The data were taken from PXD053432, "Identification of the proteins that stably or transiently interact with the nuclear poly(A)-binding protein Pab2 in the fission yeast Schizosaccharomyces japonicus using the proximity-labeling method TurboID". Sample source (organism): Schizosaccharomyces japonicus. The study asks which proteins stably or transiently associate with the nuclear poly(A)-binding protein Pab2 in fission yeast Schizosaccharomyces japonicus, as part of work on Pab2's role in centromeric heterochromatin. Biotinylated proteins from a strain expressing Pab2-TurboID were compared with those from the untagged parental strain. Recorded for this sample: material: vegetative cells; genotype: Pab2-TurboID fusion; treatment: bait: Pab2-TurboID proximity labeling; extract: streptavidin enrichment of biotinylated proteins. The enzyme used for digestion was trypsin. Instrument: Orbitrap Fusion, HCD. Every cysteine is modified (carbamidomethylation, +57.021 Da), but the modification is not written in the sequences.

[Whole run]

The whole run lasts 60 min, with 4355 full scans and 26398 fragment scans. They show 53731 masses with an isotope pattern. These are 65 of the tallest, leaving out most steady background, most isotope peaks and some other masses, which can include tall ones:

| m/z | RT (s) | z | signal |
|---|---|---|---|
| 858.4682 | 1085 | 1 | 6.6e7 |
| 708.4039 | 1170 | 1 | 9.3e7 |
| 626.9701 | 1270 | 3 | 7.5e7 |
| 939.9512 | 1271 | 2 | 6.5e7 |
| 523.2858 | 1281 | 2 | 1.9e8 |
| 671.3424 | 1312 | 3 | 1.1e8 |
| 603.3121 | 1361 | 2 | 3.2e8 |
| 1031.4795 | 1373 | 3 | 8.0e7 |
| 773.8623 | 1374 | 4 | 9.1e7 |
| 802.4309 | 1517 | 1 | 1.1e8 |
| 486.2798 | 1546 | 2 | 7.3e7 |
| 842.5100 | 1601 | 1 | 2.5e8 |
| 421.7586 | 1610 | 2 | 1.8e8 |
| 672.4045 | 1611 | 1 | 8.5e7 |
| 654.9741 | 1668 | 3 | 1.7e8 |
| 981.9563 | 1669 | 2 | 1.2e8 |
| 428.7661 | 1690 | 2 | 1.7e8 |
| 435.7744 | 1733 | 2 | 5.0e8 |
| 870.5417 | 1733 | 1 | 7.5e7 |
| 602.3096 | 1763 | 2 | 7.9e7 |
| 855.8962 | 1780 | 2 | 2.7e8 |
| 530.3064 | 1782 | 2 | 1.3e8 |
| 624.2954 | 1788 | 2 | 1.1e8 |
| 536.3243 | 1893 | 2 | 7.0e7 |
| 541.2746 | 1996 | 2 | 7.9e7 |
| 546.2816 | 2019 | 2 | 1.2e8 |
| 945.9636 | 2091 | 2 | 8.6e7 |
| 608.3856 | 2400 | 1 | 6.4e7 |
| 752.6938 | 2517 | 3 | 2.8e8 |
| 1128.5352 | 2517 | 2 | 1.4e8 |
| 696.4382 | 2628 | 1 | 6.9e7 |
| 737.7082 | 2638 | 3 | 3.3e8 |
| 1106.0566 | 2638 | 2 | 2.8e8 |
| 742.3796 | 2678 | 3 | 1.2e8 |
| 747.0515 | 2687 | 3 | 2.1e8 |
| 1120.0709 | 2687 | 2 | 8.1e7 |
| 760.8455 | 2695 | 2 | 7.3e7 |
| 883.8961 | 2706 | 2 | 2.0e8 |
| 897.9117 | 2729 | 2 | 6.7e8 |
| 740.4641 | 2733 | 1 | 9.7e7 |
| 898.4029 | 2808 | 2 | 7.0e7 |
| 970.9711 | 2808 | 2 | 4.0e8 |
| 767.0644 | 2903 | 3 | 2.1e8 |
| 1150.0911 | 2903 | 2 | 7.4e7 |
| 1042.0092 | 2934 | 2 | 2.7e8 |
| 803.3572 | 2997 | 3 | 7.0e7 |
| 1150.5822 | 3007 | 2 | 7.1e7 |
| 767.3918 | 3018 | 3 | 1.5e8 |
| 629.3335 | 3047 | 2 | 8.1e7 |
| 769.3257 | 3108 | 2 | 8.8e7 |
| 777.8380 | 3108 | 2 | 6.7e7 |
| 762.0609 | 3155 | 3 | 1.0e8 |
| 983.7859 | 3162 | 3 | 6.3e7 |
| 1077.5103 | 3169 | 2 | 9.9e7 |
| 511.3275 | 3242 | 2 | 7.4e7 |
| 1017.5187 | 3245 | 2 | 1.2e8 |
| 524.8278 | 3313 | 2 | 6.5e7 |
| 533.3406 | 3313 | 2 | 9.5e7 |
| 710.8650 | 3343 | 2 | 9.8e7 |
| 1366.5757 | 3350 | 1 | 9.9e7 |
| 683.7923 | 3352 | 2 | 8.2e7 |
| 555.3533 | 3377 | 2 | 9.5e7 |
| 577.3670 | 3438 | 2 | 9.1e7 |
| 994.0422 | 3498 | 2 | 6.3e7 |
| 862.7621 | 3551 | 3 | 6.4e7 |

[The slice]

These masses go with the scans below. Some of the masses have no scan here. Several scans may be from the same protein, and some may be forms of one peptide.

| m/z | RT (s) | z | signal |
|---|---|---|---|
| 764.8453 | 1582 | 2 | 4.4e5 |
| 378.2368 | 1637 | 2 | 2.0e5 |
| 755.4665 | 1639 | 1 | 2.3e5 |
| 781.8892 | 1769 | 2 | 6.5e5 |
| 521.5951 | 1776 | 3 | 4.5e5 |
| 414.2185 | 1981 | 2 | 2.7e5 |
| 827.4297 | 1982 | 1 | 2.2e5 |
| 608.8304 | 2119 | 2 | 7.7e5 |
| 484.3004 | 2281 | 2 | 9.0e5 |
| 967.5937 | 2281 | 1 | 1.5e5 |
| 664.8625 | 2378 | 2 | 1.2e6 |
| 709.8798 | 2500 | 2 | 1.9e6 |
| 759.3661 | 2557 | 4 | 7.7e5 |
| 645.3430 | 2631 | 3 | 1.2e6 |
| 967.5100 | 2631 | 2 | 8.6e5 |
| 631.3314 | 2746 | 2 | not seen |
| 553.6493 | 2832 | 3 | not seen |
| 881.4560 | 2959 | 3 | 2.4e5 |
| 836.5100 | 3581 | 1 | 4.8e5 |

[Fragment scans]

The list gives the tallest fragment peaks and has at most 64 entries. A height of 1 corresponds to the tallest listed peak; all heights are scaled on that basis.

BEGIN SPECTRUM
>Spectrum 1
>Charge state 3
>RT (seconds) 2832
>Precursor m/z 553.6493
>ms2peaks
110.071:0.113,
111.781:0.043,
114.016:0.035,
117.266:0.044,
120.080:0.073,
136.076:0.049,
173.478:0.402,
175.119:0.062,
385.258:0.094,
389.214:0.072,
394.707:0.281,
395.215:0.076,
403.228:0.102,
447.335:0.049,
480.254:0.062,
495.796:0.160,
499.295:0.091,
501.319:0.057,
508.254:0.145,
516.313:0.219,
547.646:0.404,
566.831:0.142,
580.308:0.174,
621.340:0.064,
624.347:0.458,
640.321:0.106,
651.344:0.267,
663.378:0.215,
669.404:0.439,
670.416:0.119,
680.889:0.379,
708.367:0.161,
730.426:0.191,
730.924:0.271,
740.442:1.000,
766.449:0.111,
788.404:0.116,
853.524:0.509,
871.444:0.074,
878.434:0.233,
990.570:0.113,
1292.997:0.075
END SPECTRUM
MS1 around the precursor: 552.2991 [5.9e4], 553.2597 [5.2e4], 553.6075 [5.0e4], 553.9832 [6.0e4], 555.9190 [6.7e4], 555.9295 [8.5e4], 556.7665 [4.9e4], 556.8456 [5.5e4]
Possible peptides:
1. QAVLDAAHIAGLNPLR, 0.99
From: Heat shock protein Pss1 (pss1, B6K708)
Peaks accounted for:
  110.071 imm H
  175.119 y1
  385.258 y3
  394.707 b8-18^2
  495.796 y9^2
  499.295 y4
  547.646 p-18^3
  566.831 y11^2
  580.308 b6-18
  624.347 y12^2
  651.344 b7-18
  669.404 y6
  680.889 y13^2
  730.426 y14^2
  730.924 y14^2 M+1
  740.442 y7
  788.404 b8-18
  853.524 y8

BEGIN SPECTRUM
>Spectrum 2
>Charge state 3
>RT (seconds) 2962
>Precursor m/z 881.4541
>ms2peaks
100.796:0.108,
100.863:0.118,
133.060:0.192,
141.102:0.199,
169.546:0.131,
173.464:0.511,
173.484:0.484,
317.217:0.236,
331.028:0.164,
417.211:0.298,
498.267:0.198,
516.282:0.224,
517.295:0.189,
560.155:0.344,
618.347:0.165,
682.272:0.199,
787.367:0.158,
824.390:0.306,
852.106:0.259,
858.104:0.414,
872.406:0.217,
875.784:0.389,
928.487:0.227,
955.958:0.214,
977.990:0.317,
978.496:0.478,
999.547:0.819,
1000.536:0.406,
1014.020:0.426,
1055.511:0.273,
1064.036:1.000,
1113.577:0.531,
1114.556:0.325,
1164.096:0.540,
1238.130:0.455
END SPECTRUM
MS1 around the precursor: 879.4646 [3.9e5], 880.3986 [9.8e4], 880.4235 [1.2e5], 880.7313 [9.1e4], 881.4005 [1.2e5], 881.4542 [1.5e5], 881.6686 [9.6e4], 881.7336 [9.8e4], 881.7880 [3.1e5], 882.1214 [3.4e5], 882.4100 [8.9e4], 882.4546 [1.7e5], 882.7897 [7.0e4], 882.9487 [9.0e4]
Possible peptides:
1. APFTVTATYSHPEQLPGNITAELGK, 0.90
From: Heat shock protein Pss1 (pss1, B6K708)
Peaks accounted for:
  141.102 a2
  317.217 y3
  417.211 b4
  498.267 b5-18
  516.282 b5
  517.295 y5
  618.347 y6
  875.784 p-17^3
  977.990 y18^2
  978.496 y18^2 M+1
  999.547 y10
  1055.511 y20-17^2
  1064.036 y20^2
  1113.577 y21^2
  1164.096 y22^2

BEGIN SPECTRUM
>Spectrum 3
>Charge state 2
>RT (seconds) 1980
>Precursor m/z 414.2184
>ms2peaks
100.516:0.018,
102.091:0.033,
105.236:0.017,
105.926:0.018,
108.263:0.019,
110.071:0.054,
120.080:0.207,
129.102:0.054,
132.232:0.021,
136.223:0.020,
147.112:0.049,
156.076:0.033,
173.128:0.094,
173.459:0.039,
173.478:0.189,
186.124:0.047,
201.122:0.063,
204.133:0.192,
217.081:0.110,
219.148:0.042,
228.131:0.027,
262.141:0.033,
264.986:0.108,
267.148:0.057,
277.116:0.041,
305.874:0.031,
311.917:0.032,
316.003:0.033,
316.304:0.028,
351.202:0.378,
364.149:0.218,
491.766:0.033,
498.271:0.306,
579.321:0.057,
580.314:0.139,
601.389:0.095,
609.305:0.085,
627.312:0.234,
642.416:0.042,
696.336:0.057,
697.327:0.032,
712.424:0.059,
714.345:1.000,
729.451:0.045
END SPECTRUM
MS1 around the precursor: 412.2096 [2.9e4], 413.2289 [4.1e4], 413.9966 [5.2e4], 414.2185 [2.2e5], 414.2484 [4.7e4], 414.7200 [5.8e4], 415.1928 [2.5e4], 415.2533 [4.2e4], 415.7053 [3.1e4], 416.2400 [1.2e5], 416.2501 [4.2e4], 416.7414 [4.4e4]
Possible peptides:
1. ISEFFGK, 0.99
From: Heat shock protein Pss1 (pss1, B6K708)
Peaks accounted for:
  120.080 imm F
  129.102 y1-18
  147.112 y1
  173.128 a2
  186.124 y2-18
  201.122 b2
  204.133 y2
  217.081 int. SE
  277.116 int. EF
  351.202 y3
  364.149 int. SEF
  498.271 y4
  609.305 y5-18
  627.312 y5
  696.336 y6-18
  697.327 y6-17
  714.345 y6

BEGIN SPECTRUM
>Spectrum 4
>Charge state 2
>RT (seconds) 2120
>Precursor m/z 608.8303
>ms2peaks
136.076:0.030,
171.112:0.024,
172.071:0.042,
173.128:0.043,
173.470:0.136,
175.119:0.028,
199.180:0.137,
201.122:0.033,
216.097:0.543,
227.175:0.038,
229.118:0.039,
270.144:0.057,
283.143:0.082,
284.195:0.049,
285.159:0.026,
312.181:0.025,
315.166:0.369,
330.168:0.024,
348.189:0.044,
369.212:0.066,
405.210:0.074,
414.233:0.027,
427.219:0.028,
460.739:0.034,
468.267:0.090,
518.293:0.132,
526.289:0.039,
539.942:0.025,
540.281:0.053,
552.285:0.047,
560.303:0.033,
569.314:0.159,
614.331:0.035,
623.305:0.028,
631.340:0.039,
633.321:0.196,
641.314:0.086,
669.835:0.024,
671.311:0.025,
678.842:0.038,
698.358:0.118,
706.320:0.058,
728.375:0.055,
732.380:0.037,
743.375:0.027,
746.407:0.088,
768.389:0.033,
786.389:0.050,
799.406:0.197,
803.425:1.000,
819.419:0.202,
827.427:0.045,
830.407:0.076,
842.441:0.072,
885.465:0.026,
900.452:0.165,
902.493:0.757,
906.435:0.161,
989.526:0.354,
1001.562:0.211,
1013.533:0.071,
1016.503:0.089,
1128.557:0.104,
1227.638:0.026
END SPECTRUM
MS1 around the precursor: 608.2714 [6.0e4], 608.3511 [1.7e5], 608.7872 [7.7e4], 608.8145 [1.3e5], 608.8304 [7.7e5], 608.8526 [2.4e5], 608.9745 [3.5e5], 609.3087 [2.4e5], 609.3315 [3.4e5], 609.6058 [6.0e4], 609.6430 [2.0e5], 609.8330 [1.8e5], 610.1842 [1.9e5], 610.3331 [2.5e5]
Possible peptides:
1. TNVVGIDLGNSK, 0.99
From: Heat shock protein Pss1 (pss1, B6K708)
Peaks accounted for:
  171.112 int. GI
  201.122 int. ID-28
  216.097 b2
  229.118 int. ID
  315.166 b3
  348.189 y3
  405.210 y4
  414.233 b4
  518.293 y5
  633.321 y6
  746.407 y7
  803.425 y8
  885.465 y9-17
  902.493 y9
  1001.562 y10
Another precursor seems to contribute: GNPTVEVDLTTETGVHR/3 at m/z 608.97, with b2 172.071, y1 175.119, y4 468.267, y5 569.314, y6 698.358, y7 799.406, y8 900.452, y9 1013.533, y10 1128.557, y11 1227.638

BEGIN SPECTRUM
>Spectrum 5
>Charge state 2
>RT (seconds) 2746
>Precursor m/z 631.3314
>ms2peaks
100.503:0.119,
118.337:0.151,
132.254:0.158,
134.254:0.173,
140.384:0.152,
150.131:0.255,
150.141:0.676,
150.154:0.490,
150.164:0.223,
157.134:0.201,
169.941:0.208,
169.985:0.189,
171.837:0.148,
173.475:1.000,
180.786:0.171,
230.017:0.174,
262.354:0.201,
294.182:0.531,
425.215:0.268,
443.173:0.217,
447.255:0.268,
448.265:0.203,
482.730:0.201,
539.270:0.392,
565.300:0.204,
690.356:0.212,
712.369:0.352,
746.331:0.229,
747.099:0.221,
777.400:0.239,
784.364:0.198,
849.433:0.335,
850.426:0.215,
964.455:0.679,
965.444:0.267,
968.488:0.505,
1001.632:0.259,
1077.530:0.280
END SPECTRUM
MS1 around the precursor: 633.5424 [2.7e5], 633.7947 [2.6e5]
Possible peptides:
1. ALIDHFAAEFK, 0.99
From: Heat shock protein Pss1 (pss1, B6K708)
Peaks accounted for:
  157.134 a2
  294.182 y2
  425.215 y7^2
  482.730 y8^2
  539.270 y9^2
  565.300 y5
  712.369 y6
  849.433 y7
  964.455 y8
  968.488 b9
  1077.530 y9

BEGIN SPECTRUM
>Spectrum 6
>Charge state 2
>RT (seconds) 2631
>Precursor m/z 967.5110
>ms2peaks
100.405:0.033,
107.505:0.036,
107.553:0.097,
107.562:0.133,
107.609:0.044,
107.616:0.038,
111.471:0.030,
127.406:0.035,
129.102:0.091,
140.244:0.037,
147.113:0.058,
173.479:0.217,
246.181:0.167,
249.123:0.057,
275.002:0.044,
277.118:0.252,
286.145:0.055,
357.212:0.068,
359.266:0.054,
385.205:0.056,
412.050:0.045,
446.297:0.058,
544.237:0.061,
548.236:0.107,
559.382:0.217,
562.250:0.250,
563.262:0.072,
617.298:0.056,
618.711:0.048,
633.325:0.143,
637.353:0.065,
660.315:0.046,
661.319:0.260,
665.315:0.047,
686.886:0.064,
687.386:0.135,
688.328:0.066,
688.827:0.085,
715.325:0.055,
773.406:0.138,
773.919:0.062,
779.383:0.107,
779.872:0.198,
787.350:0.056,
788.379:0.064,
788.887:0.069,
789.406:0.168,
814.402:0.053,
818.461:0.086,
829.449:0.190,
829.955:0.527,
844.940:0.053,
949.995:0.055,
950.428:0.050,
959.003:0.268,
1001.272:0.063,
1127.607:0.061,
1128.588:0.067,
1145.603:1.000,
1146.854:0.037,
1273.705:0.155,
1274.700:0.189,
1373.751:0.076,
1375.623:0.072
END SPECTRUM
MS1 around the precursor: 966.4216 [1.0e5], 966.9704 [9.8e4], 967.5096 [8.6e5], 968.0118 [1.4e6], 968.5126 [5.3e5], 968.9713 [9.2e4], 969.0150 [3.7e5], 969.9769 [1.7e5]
Possible peptides:
1. FEIGDVKPTESGDLSIVK, 0.99
From: Heat shock protein Pss1 (pss1, B6K708)
Peaks accounted for:
  129.102 y1-18
  147.113 y1
  246.181 y2
  249.123 a2
  277.118 b2
  359.266 y3
  385.205 int. IGDV
  446.297 y4
  544.237 b5-18
  559.382 y5
  562.250 b5
  633.325 a6
  637.353 y12^2
  661.319 b6
  686.886 y13^2
  688.328 b13^2
  688.827 b13^2 M+1
  779.872 b15-17^2
  788.379 b15^2
  788.887 b15^2 M+1
  789.406 b7
  818.461 y8
  829.449 y16^2
  959.003 p-17^2
  1128.588 y11-17
  1145.603 y11
  1273.705 y12
  1274.700 y12 M+1

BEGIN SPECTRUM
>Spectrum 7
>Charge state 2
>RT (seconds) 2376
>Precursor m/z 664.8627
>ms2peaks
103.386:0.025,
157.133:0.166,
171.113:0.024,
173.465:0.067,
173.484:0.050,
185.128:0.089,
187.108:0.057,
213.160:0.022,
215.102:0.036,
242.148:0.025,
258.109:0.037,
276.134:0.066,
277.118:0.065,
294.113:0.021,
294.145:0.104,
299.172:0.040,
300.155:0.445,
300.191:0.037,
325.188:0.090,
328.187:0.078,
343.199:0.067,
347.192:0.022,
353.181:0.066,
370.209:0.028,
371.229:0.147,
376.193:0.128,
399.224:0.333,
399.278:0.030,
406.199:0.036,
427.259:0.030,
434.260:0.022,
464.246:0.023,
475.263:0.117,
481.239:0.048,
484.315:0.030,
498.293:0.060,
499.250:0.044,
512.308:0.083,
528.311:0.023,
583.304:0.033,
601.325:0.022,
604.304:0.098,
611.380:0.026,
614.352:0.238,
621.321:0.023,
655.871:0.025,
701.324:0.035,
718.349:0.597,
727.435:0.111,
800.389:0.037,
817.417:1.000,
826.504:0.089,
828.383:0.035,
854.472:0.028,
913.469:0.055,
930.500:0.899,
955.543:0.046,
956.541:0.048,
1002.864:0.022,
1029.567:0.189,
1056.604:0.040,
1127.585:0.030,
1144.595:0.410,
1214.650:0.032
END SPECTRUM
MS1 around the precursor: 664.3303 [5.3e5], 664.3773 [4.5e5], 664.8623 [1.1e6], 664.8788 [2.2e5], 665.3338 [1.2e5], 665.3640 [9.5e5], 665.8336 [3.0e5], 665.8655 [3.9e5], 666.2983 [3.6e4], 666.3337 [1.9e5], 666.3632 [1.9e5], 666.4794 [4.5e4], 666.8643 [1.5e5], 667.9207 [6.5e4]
Possible peptides:
1. AIDVIVNEVSNR, 0.99
From: Heat shock protein Pss1 (pss1, B6K708)
Peaks accounted for:
  157.133 a2
  185.128 b2
  187.108 int. VS
  213.160 int. VI
  215.102 int. DV
  300.155 b3
  328.187 int. IDV
  371.229 a4
  376.193 y3
  399.224 b4
  475.263 y4
  484.315 a5
  512.308 b5
  604.304 y5
  611.380 b6
  701.324 y6-17
  718.349 y6
  800.389 y7-17
  817.417 y7
  913.469 y8-17
  930.500 y8
  1029.567 y9
  1144.595 y10

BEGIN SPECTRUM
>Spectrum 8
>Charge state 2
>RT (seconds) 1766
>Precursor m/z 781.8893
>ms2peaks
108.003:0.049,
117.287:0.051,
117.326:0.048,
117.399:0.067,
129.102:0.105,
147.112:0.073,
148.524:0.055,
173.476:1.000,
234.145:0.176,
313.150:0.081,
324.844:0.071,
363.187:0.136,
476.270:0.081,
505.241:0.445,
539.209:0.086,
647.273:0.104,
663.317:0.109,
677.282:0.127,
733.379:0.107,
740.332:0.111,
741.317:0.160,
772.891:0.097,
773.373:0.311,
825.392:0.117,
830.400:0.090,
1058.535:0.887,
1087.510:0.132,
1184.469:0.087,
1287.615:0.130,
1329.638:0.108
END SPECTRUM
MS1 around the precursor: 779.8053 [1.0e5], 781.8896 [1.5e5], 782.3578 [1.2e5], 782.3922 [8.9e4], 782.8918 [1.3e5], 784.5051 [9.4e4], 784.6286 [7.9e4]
Possible peptides:
1. KFNDPEVQEIESK, 0.99
From: Heat shock protein Pss1 (pss1, B6K708)
Peaks accounted for:
  129.102 y1-18
  147.112 y1
  234.145 y2
  363.187 y3
  476.270 y4
  505.241 b4
  733.379 y6
  772.891 p-18^2
  773.373 p-17^2
  830.400 b7
  1058.535 y9
  1087.510 b9
  1287.615 y11
  1329.638 b11

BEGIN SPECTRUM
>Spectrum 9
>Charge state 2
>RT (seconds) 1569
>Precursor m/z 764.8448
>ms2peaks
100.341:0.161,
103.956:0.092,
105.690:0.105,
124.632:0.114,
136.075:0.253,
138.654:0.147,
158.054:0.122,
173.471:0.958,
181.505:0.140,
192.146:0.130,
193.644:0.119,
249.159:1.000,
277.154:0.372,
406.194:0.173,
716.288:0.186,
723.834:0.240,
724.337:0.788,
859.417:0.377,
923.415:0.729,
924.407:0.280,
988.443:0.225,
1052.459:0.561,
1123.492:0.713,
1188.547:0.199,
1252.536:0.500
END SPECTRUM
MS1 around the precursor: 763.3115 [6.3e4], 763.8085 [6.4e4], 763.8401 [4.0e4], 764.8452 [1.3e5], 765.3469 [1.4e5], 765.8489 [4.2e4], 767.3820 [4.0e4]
Possible peptides:
1. YLEAEGNM[+15.9949]IETDK, 0.90
From: Heat shock protein Pss1 (pss1, B6K708)
Peaks accounted for:
  136.075 imm Y
  249.159 a2
  277.154 b2
  406.194 b3
  859.417 y8-64
  923.415 y8
  1052.459 y9
  1123.492 y10
  1252.536 y11

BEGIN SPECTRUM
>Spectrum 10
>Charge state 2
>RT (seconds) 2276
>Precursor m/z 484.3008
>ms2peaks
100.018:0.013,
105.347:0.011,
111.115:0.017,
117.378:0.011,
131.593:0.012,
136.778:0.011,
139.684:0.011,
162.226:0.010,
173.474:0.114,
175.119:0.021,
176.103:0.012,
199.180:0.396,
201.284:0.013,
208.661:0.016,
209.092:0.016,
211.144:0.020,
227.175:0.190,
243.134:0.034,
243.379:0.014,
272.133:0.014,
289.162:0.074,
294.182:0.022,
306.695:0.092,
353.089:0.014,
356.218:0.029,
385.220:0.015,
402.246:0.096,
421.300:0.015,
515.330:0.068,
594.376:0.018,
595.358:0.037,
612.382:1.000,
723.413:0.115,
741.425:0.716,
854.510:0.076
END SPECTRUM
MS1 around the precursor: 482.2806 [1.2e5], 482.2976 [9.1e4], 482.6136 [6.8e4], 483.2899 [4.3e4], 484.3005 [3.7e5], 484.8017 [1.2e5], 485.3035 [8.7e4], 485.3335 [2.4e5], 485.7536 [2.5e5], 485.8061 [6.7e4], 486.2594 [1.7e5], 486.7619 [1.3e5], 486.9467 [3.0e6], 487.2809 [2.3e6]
Possible peptides:
1. LIEPLLNR, 0.99
From: Heat shock protein Pss1 (pss1, B6K708)
Peaks accounted for:
  175.119 y1
  199.180 a2
  211.144 int. PL
  227.175 b2
  243.134 int. IE
  272.133 y2-17
  289.162 y2
  306.695 y5^2
  356.218 b3
  385.220 y3-17
  402.246 y3
  515.330 y4
  595.358 y5-17
  612.382 y5
  723.413 y6-18
  741.425 y6
  854.510 y7

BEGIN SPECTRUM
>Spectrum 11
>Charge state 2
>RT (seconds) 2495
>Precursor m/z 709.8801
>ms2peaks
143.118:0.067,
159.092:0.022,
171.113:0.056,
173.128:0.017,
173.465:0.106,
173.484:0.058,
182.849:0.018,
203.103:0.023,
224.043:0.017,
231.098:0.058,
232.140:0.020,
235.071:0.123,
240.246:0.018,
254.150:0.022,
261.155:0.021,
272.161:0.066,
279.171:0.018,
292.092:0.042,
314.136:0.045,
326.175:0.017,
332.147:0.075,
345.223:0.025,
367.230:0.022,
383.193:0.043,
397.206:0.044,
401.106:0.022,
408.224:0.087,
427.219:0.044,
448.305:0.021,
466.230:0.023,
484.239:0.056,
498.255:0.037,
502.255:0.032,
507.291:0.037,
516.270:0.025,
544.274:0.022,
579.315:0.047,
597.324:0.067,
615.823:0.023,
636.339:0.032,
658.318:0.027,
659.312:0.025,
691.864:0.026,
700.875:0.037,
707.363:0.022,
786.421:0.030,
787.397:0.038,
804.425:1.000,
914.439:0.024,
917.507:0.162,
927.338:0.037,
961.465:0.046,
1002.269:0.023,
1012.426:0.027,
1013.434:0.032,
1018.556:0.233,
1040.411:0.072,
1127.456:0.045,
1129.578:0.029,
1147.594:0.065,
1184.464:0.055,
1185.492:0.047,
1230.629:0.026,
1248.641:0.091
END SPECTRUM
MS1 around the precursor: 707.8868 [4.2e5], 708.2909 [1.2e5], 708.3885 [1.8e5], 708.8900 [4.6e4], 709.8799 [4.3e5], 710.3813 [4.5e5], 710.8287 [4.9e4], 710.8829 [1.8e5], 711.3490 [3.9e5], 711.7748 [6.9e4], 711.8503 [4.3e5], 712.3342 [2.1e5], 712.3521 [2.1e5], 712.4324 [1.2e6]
Possible peptides:
1. AVTETLPAEVFNK, 0.99
From: Heat shock protein Pss1 (pss1, B6K708)
Peaks accounted for:
  143.118 a2
  171.113 b2
  203.103 int. TE-28
  231.098 int. TE
  254.150 b3-18
  261.155 y2
  272.161 b3
  314.136 int. TET-18
  332.147 int. TET
  383.193 b4-18
  397.206 int. PAEV
  408.224 y3
  484.239 b5-18
  502.255 b5
  507.291 y4
  544.274 int. PAEVF
  597.324 b6-18
  615.823 y11-18^2
  636.339 y5
  658.318 int. PAEVFN
  700.875 p-18^2
  786.421 y7-18
  787.397 y7-17
  804.425 y7
  917.507 y8
  1018.556 y9
  1129.578 y10-18
  1147.594 y10
  1230.629 y11-18
  1248.641 y11

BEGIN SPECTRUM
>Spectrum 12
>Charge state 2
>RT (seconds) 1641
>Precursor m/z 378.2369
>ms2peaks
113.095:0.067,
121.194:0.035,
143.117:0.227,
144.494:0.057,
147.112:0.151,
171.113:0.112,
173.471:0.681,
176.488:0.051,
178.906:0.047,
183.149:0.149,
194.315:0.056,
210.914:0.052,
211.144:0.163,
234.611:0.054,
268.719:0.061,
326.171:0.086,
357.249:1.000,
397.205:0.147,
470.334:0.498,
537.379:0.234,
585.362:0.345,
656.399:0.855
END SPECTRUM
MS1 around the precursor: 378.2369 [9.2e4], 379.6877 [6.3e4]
Possible peptides:
1. VADLPIK, 0.99
From: Heat shock protein Pss1 (pss1, B6K708)
Peaks accounted for:
  143.117 a2
  147.112 y1
  171.113 b2
  183.149 int. LP-28
  211.144 int. LP
  326.171 int. DLP
  357.249 y3
  397.205 int. ADLP
  470.334 y4
  585.362 y5
  656.399 y6

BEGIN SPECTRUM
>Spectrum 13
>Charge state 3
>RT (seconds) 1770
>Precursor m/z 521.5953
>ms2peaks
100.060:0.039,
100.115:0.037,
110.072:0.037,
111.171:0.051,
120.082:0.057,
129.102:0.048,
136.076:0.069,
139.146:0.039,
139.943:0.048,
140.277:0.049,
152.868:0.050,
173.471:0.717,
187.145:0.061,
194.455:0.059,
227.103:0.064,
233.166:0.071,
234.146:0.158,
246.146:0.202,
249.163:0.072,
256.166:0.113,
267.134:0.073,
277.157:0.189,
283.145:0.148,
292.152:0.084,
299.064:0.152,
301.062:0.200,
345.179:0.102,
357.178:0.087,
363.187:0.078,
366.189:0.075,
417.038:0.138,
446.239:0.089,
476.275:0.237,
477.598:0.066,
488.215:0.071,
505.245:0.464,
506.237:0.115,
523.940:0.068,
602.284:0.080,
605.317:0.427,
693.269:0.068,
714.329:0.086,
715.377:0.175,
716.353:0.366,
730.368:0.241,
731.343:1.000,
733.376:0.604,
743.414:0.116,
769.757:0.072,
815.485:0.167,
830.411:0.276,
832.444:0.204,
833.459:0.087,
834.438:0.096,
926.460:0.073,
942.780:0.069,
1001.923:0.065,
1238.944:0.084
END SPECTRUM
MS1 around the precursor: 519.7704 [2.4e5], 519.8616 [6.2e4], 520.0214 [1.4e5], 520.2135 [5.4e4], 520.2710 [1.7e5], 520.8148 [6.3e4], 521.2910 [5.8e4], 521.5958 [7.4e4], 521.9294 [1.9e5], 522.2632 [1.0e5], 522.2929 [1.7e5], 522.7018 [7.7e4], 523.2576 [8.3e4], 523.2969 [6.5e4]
Same neutral mass as scan 8, at another charge and at about the same time. The peaks in common include that scan's b4, b7, y2, y3, y4 and y6.
Possible peptides:
1. KFNDPEVQEIESK, 0.99
From: Heat shock protein Pss1 (pss1, B6K708)
Peaks accounted for:
  120.082 imm F
  129.102 y1-18
  227.103 int. PE
  234.146 y2
  345.179 y3-18
  357.178 int. EVQ
  363.187 y3
  476.275 y4
  488.215 b4-17
  505.245 b4
  605.317 y5
  716.353 y6-17
  731.343 b6
  733.376 y6
  830.411 b7
  832.444 y7

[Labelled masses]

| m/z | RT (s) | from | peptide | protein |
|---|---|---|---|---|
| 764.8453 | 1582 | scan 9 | YLEAEGNM[+15.9949]IETDK | pss1 |
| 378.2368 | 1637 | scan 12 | VADLPIK | pss1 |
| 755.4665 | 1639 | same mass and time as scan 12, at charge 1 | VADLPIK | pss1 |
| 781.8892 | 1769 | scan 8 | KFNDPEVQEIESK | pss1 |
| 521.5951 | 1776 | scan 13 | KFNDPEVQEIESK | pss1 |
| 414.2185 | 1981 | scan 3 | ISEFFGK | pss1 |
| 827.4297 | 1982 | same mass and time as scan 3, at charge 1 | ISEFFGK | pss1 |
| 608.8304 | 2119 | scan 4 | TNVVGIDLGNSK | pss1 |
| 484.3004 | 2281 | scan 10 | LIEPLLNR | pss1 |
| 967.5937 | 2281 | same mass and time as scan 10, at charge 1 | LIEPLLNR | pss1 |
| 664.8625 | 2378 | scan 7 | AIDVIVNEVSNR | pss1 |
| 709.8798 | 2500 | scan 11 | AVTETLPAEVFNK | pss1 |
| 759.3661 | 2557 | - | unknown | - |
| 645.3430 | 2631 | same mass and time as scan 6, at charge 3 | FEIGDVKPTESGDLSIVK | pss1 |
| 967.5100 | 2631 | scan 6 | FEIGDVKPTESGDLSIVK | pss1 |
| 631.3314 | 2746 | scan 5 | ALIDHFAAEFK | pss1 |
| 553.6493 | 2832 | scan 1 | QAVLDAAHIAGLNPLR | pss1 |
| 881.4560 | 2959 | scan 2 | APFTVTATYSHPEQLPGNITAELGK | pss1 |
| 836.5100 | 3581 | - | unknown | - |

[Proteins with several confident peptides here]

- Scans 1, 2, 3, 4, 5, 6, 7, 8, 9, 10, 11, 12 and 13: 12 peptides of Heat shock protein Pss1 (pss1, B6K708). These scans cover residues 5-16, 26-37, 78-90, 158-173, 242-252, 311-318, 356-362, 442-484 and 539-571 of its 727 residues.